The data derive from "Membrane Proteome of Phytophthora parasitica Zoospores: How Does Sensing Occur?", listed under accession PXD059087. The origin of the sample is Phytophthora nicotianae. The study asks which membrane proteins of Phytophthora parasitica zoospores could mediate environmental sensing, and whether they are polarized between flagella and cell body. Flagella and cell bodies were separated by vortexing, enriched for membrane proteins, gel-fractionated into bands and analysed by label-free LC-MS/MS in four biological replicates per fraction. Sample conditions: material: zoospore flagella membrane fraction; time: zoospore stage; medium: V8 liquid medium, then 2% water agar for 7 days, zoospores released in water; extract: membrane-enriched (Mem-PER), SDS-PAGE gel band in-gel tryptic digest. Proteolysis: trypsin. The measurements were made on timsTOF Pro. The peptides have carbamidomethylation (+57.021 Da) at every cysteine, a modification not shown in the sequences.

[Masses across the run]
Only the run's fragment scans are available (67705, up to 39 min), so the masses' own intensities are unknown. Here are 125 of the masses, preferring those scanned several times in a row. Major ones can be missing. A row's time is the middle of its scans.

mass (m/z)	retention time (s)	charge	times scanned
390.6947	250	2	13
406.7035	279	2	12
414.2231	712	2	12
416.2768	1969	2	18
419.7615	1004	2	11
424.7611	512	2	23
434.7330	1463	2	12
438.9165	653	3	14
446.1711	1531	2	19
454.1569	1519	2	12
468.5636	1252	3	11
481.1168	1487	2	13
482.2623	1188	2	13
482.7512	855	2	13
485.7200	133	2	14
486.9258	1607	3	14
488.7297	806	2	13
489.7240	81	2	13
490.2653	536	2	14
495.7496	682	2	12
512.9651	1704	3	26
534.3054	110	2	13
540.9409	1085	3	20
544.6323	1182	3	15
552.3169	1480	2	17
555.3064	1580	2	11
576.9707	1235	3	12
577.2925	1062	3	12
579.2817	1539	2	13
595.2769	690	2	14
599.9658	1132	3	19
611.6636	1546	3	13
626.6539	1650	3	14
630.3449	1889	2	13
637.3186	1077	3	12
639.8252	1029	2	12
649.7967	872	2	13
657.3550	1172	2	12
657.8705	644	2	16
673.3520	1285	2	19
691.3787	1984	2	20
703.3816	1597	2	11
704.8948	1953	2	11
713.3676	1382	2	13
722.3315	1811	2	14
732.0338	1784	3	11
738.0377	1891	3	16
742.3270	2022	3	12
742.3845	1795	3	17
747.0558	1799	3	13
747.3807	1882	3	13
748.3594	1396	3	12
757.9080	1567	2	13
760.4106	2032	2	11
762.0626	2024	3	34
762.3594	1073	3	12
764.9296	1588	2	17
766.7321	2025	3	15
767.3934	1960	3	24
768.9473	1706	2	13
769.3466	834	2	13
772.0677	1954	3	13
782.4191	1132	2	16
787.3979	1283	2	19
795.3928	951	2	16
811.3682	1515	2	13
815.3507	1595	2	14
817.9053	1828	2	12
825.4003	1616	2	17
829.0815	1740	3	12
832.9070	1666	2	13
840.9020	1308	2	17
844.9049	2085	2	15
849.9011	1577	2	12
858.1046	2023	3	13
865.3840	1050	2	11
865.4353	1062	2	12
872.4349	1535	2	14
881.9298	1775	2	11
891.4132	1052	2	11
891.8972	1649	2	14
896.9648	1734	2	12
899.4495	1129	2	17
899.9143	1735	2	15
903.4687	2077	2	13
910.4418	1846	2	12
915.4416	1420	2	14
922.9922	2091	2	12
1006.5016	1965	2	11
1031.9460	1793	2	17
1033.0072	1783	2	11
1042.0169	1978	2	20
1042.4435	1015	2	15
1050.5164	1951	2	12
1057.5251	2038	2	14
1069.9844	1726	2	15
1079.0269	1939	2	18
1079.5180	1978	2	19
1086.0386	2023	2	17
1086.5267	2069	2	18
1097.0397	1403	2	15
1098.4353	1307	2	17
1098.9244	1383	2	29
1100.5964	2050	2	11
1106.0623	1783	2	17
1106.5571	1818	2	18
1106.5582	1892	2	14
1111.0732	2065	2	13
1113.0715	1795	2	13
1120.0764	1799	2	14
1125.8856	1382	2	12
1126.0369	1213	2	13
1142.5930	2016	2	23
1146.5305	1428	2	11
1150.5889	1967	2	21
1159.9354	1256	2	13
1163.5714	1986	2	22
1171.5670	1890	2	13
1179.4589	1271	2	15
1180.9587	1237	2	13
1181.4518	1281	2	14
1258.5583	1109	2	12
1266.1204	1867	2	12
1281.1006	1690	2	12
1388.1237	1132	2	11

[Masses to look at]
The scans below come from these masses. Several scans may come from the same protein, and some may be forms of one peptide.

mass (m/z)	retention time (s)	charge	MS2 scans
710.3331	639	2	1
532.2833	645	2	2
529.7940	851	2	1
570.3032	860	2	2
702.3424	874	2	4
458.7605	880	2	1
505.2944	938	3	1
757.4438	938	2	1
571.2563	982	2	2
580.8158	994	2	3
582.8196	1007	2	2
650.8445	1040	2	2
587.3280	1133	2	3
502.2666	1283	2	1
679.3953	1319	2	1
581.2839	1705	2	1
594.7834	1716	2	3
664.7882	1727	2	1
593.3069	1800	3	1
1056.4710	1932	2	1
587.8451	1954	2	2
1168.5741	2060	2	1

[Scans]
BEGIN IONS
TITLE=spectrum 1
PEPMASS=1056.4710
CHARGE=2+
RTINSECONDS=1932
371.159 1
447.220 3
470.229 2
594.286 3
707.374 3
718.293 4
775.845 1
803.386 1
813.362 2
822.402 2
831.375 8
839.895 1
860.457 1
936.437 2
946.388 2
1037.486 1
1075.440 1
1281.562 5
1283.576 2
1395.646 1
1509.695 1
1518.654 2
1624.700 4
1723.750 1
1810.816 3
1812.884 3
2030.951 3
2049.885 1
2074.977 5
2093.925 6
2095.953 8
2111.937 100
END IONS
Peak identities:
  371.159 b4-H2O
  447.220 y4
  470.229 b5-H2O
  594.286 y5
  707.374 y6
  718.293 b7
  813.362 b8-H2O
  822.402 y7
  831.375 b8
  936.437 y8
  946.388 b9
  1037.486 y9
  1075.440 b10
  1281.562 y11
  1509.695 y13
  1518.654 b14
  1624.700 y14
  1723.750 y15
  1810.816 y16
  2111.937 parent
Proposed sequence: SDVSVDDIDETNDLFNDAK
Match probability: 99%
Source protein: RuvB-like helicase (AM587_10013200, W2MWA2)

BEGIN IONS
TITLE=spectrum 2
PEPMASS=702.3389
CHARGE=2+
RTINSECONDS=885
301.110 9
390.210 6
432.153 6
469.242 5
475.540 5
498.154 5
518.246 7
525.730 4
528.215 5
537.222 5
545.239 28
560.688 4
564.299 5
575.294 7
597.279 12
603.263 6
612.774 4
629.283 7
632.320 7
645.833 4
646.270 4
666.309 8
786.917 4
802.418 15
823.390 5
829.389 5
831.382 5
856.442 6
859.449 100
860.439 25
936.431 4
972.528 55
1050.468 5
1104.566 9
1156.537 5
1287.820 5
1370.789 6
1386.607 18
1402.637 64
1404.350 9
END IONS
Peak identities:
  301.110 b3
  390.210 y3
  432.153 b4
  528.215 b5-NH3
  545.239 b5
  575.294 y5
  802.418 y8
  829.389 b9
  859.449 y9
  972.528 y10
Proposed sequence: DGQMIGVGAGQQSR
Match probability: 90%
Source protein: MGS-like domain-containing protein (AM587_10007764, A0A0W8CYI6)

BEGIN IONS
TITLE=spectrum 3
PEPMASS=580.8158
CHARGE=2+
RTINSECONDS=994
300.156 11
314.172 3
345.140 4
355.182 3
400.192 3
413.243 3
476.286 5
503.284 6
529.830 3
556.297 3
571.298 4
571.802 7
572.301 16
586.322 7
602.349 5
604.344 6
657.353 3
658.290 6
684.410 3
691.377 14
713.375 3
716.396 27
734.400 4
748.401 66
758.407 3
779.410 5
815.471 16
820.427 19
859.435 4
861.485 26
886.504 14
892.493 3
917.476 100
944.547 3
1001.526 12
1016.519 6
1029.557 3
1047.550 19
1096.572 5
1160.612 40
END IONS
Peak identities:
  300.156 b3
  413.243 b4
  476.286 y4
  604.344 y5
  691.377 y6
  748.401 y7
  861.485 y8
  1047.550 y10
Proposed sequence: LGEIGSQTSLR
Match probability: 99%
Source protein: RuvB-like helicase (AM587_10013200, W2MWA2)

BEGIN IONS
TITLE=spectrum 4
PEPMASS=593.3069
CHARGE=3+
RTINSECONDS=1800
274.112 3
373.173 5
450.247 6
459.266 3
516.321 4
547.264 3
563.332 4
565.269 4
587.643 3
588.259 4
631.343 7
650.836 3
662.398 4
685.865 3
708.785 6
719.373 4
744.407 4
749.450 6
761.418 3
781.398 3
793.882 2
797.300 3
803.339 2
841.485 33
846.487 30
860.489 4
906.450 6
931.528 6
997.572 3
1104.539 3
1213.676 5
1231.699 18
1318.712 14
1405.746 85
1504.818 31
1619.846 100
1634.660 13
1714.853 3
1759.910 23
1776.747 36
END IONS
Peak identities:
  373.173 b4
  516.321 y4
  631.343 y5
  744.407 y14-NH3(2+)
  841.485 y7
  997.572 y9
  1213.676 y11-H2O
  1318.712 y12
  1405.746 y13
  1504.818 y14
  1619.846 y15
Proposed sequence: GTDVSSPHGVPLDLLDR
Match probability: 99%
Source protein: RuvB-like helicase (AM587_10013200, W2MWA2)

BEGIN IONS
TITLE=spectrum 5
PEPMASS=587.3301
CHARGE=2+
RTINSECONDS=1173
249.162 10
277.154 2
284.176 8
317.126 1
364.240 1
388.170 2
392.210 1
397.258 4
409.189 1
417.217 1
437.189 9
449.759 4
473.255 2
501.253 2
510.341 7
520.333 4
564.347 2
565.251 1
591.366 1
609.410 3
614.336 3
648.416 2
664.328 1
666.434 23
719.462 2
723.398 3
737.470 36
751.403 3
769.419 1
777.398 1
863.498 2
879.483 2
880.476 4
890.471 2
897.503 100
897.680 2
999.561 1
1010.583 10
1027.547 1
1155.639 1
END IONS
Peak identities:
  249.162 a2
  277.154 b2
  284.176 y2
  388.170 int(CAGV)
  397.258 y3
  409.189 a3
  437.189 b3
  510.341 y4
  565.251 b5
  609.410 y5
  666.434 y6
  737.470 y7
  777.398 b7
  880.476 y8-NH3
  890.471 b8
  897.503 y8
  1010.583 y9
  1027.547 b9
Proposed sequence: YLCAGVILHK
Match probability: 99%
Source protein: Eukaryotic translation initiation factor 3 subunit E (AM587_10008171, A0A0W8CV83)

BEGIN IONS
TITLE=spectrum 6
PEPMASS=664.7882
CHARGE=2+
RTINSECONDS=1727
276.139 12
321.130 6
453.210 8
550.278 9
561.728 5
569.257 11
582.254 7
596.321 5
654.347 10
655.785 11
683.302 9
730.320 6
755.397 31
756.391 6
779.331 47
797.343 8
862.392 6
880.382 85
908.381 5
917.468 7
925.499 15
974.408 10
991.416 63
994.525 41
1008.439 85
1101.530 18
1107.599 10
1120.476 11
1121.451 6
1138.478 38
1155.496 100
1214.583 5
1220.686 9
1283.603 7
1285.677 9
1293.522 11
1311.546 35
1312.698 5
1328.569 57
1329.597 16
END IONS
Peak identities:
  321.130 b2
  655.785 parent-H2O(2+)
  880.382 b6
  991.416 y8-NH3
  1008.439 y8
  1138.478 y9-NH3
  1155.496 y9
  1328.569 parent
Proposed sequence: [Acetyl]-MFQFHFCGGR
Match probability: 80%
Source protein: UDP-N-acetyl-alpha-D-muramoyl-L-alanyl-L-glutamate epimerase (L917_07390, W2LDC1), if the peptide is right

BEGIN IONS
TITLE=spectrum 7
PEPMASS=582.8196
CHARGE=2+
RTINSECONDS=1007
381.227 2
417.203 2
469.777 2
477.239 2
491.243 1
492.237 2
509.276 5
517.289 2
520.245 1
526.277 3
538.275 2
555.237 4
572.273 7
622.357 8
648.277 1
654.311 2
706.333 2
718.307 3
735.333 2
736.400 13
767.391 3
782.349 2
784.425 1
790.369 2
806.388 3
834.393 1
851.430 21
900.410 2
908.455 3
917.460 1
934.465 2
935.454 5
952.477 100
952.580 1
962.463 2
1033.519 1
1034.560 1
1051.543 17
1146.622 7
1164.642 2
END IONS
Peak identities:
  509.276 y4
  526.277 y9(2+)
  622.357 y5
  736.400 y6
  767.391 b7-NH3
  784.425 b7
  834.393 y7-NH3
  851.430 y7
  934.465 y8-H2O
  935.454 y8-NH3
  952.477 y8
  1051.543 y9
Proposed sequence: IVTDNLQYAK
Match probability: 99%
Source protein: Nop domain-containing protein (L916_15560, W2IDV1)

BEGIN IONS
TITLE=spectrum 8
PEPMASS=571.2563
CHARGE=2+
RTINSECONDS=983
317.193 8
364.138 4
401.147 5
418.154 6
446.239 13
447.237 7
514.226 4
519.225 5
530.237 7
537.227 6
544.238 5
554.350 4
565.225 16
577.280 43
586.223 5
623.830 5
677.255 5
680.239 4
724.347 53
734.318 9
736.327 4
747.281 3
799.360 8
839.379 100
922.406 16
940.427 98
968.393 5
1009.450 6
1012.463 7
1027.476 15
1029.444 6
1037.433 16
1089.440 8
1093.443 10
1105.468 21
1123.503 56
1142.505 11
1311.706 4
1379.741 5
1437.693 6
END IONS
Peak identities:
  317.193 y3
  418.154 b4
  446.239 y4
  514.226 y9(2+)
  565.225 b5
  577.280 y5
  724.347 y6
  839.379 y7
  922.406 y8-H2O
  940.427 y8
  1009.450 y9-H2O
Proposed sequence: NSTDFMEAAR
Match probability: 99%
Source protein: Eukaryotic translation initiation factor 3 subunit E (AM587_10008171, A0A0W8CV83)

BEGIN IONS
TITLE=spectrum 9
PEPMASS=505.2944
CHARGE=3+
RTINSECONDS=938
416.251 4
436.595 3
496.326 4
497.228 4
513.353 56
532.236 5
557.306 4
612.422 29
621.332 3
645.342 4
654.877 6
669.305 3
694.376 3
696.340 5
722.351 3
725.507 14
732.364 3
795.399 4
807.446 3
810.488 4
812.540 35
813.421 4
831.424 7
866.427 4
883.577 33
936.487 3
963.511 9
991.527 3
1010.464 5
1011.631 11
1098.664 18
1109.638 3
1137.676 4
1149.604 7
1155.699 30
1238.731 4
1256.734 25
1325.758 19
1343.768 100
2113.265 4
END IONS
Peak identities:
  496.326 y4-NH3
  513.353 y4
  612.422 y5
  725.507 y6
  812.540 y7
  883.577 y8
  1011.631 y9
  1098.664 y10
  1137.676 y11-H2O
  1155.699 y11
  1238.731 y12-H2O
  1256.734 y12
  1325.758 y13-H2O
  1343.768 y13
Proposed sequence: AVSTGSQASLVPIKR
Match probability: 99%
Source protein: MGS-like domain-containing protein (AM587_10007764, A0A0W8CYI6)

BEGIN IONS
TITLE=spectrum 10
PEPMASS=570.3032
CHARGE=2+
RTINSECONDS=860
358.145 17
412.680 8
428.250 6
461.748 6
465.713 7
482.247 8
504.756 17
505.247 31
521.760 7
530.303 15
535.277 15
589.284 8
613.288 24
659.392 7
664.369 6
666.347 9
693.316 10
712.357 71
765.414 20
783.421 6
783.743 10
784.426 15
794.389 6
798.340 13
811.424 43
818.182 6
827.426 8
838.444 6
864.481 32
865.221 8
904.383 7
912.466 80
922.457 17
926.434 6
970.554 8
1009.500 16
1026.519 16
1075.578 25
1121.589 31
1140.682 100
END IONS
Peak identities:
  428.250 b4
  504.756 y9-H2O(2+)
  505.247 y9-NH3(2+)
  613.288 y5
  712.357 y6
  794.389 y7-NH3
  811.424 y7
  912.466 y8
  1009.500 y9-NH3
  1026.519 y9
Proposed sequence: INTVVYDTSK
Match probability: 99%
Source protein: Glycoside hydrolase (L917_14528, W2KLF8)

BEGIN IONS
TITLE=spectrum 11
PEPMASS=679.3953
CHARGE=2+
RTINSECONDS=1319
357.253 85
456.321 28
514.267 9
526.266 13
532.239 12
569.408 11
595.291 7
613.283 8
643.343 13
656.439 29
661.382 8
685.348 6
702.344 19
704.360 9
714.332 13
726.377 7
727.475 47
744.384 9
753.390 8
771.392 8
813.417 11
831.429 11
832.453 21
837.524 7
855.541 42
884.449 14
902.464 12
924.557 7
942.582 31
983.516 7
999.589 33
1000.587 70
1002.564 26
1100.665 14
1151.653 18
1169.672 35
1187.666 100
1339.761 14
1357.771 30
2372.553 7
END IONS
Compared with scan 9, the neutral mass is about 156.09 Da lighter. Shifted by that mass: that scan's y6 to 569.408 (y5 here), y7 to 656.439 (y6 here), y8 to 727.475 (y7 here), y9 to 855.541 (y8 here), y13 to 1187.666 (y12 here).
Peak identities:
  357.253 y3
  456.321 y4
  569.408 y5
  656.439 y6
  702.344 b8
  727.475 y7
  837.524 y8-H2O
  855.541 y8
  884.449 b10-H2O
  902.464 b10
  924.557 y9-H2O
  983.516 b11-H2O
  999.589 y10
  1169.672 y12-H2O
  1187.666 y12
  1357.771 parent
Proposed sequence: AVSTGSQASLVPIK
Match probability: 99%
Source protein: MGS-like domain-containing protein (AM587_10007764, A0A0W8CYI6)

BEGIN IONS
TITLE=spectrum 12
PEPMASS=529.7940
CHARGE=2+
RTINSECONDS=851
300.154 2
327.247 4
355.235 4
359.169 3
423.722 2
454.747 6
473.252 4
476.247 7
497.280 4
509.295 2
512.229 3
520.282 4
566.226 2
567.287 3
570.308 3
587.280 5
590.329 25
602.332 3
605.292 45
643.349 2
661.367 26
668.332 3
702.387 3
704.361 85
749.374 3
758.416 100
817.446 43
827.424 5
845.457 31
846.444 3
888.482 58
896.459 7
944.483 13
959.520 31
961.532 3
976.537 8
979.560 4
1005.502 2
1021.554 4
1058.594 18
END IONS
Peak identities:
  355.235 b4
  476.247 y4
  587.280 y5-H2O
  605.292 y5
  704.361 y6
  817.446 y7
  888.482 y8
  959.520 y9
  1058.594 parent
Proposed sequence: VAALVETEAR
Match probability: 99%
Source protein: Uncharacterized protein (L915_20099, W2FSJ9)

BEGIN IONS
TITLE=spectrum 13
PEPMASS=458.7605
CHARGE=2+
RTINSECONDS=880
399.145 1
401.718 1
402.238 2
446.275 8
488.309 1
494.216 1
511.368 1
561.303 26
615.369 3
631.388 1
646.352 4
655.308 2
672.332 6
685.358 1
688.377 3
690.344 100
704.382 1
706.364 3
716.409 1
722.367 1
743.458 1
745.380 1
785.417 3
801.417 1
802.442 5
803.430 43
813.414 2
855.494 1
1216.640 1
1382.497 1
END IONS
Peak identities:
  446.275 y4
  561.303 y5
  672.332 y6-H2O
  690.344 y6
  785.417 y7-H2O
  803.430 y7
Proposed sequence: LLEDATVR
Match probability: 99%
Source protein: RuvB-like helicase (AM587_10013200, W2MWA2)

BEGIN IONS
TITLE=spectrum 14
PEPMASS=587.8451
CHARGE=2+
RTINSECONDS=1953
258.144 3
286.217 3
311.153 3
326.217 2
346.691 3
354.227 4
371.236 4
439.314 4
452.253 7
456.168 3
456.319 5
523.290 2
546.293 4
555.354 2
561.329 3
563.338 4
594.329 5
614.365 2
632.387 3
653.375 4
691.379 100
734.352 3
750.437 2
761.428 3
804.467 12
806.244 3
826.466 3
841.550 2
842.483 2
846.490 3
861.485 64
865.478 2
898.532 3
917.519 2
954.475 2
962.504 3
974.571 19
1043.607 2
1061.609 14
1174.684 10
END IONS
Peak identities:
  258.144 int(SLG)
  286.217 a3
  371.236 b4
  452.253 y4
  523.290 y5
  594.329 y6
  691.379 y7
  804.467 y8
  861.485 y9
  974.571 y10
  1061.609 y11
  1174.684 parent
Proposed sequence: LSLGLPAAASFK
Match probability: 99%
Source protein: MGS-like domain-containing protein (AM587_10007764, A0A0W8CYI6)

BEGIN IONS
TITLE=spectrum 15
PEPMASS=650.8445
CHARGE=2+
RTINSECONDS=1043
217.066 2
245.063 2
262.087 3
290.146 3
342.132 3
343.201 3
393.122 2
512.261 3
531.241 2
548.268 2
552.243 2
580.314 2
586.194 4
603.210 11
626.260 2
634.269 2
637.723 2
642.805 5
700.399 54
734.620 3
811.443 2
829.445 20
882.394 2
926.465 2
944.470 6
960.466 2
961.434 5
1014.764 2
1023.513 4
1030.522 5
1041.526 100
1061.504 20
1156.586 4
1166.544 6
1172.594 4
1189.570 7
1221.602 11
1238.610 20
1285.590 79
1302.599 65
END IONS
Peak identities: nothing assigned
Proposed sequence: unassigned
Part of the spectrum fits: M[Oxidation]NPDEPSLIDR, 2+, precursor 651.81. Ions: b2 262.087, y2 290.146, b5 603.210, y6 700.399, y7 829.445, y8 944.470, y9 1041.526

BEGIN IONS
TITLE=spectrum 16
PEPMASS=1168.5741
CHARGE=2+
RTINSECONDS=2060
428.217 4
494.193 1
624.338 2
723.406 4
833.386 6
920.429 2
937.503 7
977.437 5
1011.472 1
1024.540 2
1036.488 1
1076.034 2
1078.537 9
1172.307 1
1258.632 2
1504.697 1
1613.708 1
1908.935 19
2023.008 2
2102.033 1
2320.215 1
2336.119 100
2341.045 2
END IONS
Peak identities:
  428.217 b4
  494.193 y4
  624.338 b6
  723.406 b7
  833.386 y7
  920.429 y8
  937.503 b9
  977.437 y9
  1024.540 b10
  1078.537 b11-NH3
  1258.632 b12
  1613.708 y15
  1908.935 y18
  2336.119 parent
Proposed sequence: DAQLPVVDVSAYTGSPEIM[Oxidation]DGR
Match probability: 90%
Source protein: MGS-like domain-containing protein (AM587_10007764, A0A0W8CYI6)

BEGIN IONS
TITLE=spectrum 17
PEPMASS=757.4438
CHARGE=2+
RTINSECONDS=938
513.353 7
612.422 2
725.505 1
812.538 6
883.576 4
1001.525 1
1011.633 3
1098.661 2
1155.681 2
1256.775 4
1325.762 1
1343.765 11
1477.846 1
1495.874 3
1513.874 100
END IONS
Same neutral mass as scan 9, at another charge and at about the same time. The peaks in common include scan 9's y5, y6, y7, y8, y9, y10, y11 and y13.
Peak identities:
  513.353 y4
  612.422 y5
  725.505 y6
  812.538 y7
  883.576 y8
  1001.525 b11
  1011.633 y9
  1098.661 y10
  1155.681 y11
  1325.762 y13-H2O
  1343.765 y13
  1513.874 parent
Proposed sequence: AVSTGSQASLVPIKR
Match probability: 99%
Source protein: MGS-like domain-containing protein (AM587_10007764, A0A0W8CYI6)

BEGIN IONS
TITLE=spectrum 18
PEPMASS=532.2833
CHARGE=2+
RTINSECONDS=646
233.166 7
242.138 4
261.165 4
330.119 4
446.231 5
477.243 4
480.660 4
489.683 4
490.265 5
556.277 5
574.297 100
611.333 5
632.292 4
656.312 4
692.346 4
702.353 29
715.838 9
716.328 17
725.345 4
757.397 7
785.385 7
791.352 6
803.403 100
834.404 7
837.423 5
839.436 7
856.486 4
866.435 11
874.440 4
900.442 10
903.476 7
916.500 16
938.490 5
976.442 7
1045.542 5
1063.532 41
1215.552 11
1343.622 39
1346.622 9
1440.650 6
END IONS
Peak identities:
  233.166 a2
  477.243 y5
  490.265 b4
  556.277 y6-H2O
  574.297 y6
  702.353 y7
  785.385 y8-H2O
  803.403 y8
  916.500 y9
Proposed sequence: FITQPGGSTR
Match probability: 95%
Source protein: MGS-like domain-containing protein (AM587_10007764, A0A0W8CYI6)

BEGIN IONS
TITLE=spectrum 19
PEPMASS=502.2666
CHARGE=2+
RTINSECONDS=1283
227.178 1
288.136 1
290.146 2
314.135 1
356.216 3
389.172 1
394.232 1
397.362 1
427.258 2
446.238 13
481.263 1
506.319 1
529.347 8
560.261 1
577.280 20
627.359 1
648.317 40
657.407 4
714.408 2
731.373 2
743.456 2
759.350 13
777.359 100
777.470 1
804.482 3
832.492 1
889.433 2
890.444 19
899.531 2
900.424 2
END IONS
Peak identities:
  227.178 b2
  290.146 y2
  356.216 b3
  427.258 b4
  446.238 y4
  577.280 y5
  648.317 y6
  759.350 y7-H2O
  777.359 y7
  890.444 y8
Proposed sequence: LLEAMGVDR
Match probability: 99%
Source protein: ribose-phosphate diphosphokinase (AM587_10015996, W2NRK8)

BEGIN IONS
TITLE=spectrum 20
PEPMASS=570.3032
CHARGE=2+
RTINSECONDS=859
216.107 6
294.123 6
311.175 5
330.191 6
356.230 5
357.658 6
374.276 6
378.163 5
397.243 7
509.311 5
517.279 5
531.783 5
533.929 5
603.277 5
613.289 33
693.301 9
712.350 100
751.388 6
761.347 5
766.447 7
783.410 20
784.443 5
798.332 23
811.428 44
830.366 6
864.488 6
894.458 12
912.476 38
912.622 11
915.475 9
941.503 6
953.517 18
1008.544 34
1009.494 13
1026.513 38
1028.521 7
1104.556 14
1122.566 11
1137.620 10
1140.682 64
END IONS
Same precursor as scan 10 and at about the same time. Recurring here: scan 10's y5, y7, y8 and y9.
Peak identities:
  311.175 b3-H2O
  509.311 b5-H2O
  613.289 y5
  811.428 y7
  894.458 y8-H2O
  912.476 y8
  1009.494 y9-NH3
  1026.513 y9
Proposed sequence: INTVVYDTSK
Match probability: 99%
Source protein: Glycoside hydrolase (L917_14528, W2KLF8)

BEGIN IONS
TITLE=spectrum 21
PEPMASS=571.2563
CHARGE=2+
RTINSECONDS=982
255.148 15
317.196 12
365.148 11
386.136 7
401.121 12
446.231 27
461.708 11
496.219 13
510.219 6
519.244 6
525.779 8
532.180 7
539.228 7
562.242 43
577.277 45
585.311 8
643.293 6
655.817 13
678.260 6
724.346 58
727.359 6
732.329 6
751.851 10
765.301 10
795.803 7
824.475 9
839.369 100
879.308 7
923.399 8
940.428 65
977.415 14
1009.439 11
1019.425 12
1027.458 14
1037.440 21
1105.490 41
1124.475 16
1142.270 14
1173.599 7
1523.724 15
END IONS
The same precursor as scan 8 and at about the same time. Recurring here: scan 8's y3, y4, y5, y6, y7 and y8.
Peak identities:
  317.196 y3
  446.231 y4
  461.708 y8-H2O(2+)
  562.242 parent-H2O(2+)
  577.277 y5
  678.260 b6-H2O
  724.346 y6
  839.369 y7
  879.308 b8-NH3
  923.399 y8-NH3
  940.428 y8
  1009.439 y9-H2O
  1027.458 y9
Proposed sequence: NSTDFMEAAR
Match probability: 99%
Source protein: Eukaryotic translation initiation factor 3 subunit E (AM587_10008171, A0A0W8CV83)

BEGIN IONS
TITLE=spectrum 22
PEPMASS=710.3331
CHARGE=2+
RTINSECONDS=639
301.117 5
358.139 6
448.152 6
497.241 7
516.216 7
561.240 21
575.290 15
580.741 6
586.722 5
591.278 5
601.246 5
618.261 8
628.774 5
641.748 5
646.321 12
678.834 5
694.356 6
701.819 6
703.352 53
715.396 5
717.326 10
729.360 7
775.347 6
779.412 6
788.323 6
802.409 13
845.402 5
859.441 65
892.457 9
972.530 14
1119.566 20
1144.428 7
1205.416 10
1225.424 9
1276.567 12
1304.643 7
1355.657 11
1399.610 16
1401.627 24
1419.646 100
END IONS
Compared with scan 2, this peptide measures about 15.99 Da heavier. Recurring here: that scan's b3, y5, y8, y9 and y10. Moved by the same mass: that scan's b4 to 448.152, b5 to 561.240.
Peak identities:
  301.117 b3
  448.152 b4
  497.241 b5-CH4SO
  561.240 b5
  575.290 y5
  618.261 b6
  646.321 y6
  701.819 parent-NH3(2+)
  703.352 y7
  717.326 b7
  802.409 y8
  845.402 b9
  859.441 y9
  972.530 y10
  1119.566 y11
  1304.643 y13
Proposed sequence: DGQM[Oxidation]IGVGAGQQSR
Match probability: 99%
Source protein: MGS-like domain-containing protein (AM587_10007764, A0A0W8CYI6)

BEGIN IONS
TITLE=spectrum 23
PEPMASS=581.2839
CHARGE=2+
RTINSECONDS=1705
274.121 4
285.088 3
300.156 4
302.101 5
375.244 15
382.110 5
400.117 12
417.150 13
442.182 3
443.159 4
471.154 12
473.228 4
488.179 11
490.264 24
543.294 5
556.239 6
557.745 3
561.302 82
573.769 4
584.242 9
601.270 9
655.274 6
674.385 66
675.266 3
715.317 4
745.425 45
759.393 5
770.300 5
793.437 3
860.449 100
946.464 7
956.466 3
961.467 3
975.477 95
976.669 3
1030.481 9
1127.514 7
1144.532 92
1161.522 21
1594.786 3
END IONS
Peak identities:
  274.121 a2
  300.156 int(DAL)
  302.101 int(DDA)
  488.179 b4
  490.264 y4
  543.294 y5-H2O
  561.302 y5
  601.270 b5
  674.385 y6
  745.425 y7
  860.449 y8
  975.477 y9
Proposed sequence: WDDALADISR
Match probability: 99%
Source protein: Eukaryotic translation initiation factor 3 subunit E (AM587_10008171, A0A0W8CV83)

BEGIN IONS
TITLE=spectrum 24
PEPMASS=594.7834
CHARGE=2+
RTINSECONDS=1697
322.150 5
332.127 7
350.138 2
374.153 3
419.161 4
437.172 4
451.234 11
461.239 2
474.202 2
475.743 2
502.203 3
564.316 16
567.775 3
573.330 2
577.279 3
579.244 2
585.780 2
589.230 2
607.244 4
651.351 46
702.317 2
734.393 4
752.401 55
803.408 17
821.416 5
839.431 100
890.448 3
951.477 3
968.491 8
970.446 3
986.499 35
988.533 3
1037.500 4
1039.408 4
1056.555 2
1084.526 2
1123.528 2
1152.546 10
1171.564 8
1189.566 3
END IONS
Peak identities:
  332.127 b3-H2O
  350.138 b3
  419.161 b4-H2O
  437.172 b4
  451.234 y3
  564.316 y4
  585.780 parent-H2O(2+)
  607.244 b6-H2O
  651.351 y5
  734.393 y6-H2O
  752.401 y6
  821.416 y7-H2O
  839.431 y7
  968.491 y8-H2O
  986.499 y8
Proposed sequence: DSFSTSIEFR
Match probability: 99%
Source protein: MGS-like domain-containing protein (AM587_10007764, A0A0W8CYI6)

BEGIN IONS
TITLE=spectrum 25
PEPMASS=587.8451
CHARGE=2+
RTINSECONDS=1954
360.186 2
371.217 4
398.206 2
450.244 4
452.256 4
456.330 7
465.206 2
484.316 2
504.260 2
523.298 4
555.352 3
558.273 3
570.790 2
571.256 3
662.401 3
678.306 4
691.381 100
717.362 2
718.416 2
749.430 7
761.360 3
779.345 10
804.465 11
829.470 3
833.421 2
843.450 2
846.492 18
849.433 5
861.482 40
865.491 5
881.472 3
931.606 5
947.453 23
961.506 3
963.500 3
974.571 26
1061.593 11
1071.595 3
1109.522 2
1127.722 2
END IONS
Same precursor as scan 14 and at about the same time. Recurring here: that scan's y4, y7, y8, y9, y10 and y11.
Peak identities:
  398.206 int(PAAAS)
  452.256 y4
  484.316 b5
  691.381 y7
  804.465 y8
  861.482 y9
  974.571 y10
  1061.593 y11
Proposed sequence: LSLGLPAAASFK
Match probability: 99%
Source protein: MGS-like domain-containing protein (AM587_10007764, A0A0W8CYI6)

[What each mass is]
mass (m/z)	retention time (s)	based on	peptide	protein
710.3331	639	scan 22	DGQM[Oxidation]IGVGAGQQSR	MGS-like domain-containing protein (A0A0W8CYI6)
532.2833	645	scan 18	FITQPGGSTR	MGS-like domain-containing protein (A0A0W8CYI6)
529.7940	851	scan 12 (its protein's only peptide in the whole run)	VAALVETEAR	Uncharacterized protein (W2FSJ9) (rests on one peptide)
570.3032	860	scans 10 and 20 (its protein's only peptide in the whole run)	INTVVYDTSK	Glycoside hydrolase (W2KLF8) (rests on one peptide)
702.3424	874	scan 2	DGQMIGVGAGQQSR	MGS-like domain-containing protein (A0A0W8CYI6)
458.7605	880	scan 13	LLEDATVR	RuvB-like helicase (W2MWA2)
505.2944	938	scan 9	AVSTGSQASLVPIKR	MGS-like domain-containing protein (A0A0W8CYI6)
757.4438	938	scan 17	AVSTGSQASLVPIKR	MGS-like domain-containing protein (A0A0W8CYI6)
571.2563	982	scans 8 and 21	NSTDFMEAAR	Eukaryotic translation initiation factor 3 subunit E (A0A0W8CV83)
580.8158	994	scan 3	LGEIGSQTSLR	RuvB-like helicase (W2MWA2)
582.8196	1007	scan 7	IVTDNLQYAK	Nop domain-containing protein (W2IDV1)
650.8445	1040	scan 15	unknown	-
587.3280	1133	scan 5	YLCAGVILHK	Eukaryotic translation initiation factor 3 subunit E (A0A0W8CV83)
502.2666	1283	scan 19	LLEAMGVDR	ribose-phosphate diphosphokinase (W2NRK8)
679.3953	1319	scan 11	AVSTGSQASLVPIK	MGS-like domain-containing protein (A0A0W8CYI6)
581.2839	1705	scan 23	WDDALADISR	Eukaryotic translation initiation factor 3 subunit E (A0A0W8CV83)
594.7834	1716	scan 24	DSFSTSIEFR	MGS-like domain-containing protein (A0A0W8CYI6)
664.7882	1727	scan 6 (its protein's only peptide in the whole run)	[Acetyl]-MFQFHFCGGR (uncertain)	UDP-N-acetyl-alpha-D-muramoyl-L-alanyl-L-glutamate epimerase (W2LDC1), if the peptide is right (rests on one peptide)
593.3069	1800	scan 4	GTDVSSPHGVPLDLLDR	RuvB-like helicase (W2MWA2)
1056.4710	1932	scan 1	SDVSVDDIDETNDLFNDAK	RuvB-like helicase (W2MWA2)
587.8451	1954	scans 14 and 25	LSLGLPAAASFK	MGS-like domain-containing protein (A0A0W8CYI6)
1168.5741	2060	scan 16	DAQLPVVDVSAYTGSPEIM[Oxidation]DGR	MGS-like domain-containing protein (A0A0W8CYI6)

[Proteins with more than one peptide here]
- Scans 1, 3, 4 and 13: 4 peptides of RuvB-like helicase (AM587_10013200, W2MWA2). These scans cover residues 340-356, 385-403 and 422-440 of its 454 residues.
- Scans 2, 9, 11, 14, 16, 17, 18, 22, 24 and 25: 7 peptides of MGS-like domain-containing protein (AM587_10007764, A0A0W8CYI6). These scans cover residues 7-21, 58-79, 178-187, 280-291, 463-476 and 582-591 of its 616 residues.
- Scans 5, 8, 21 and 23: 3 peptides of Eukaryotic translation initiation factor 3 subunit E (AM587_10008171, A0A0W8CV83). These scans cover residues 199-208, 272-281 and 342-351 of its 1066 residues.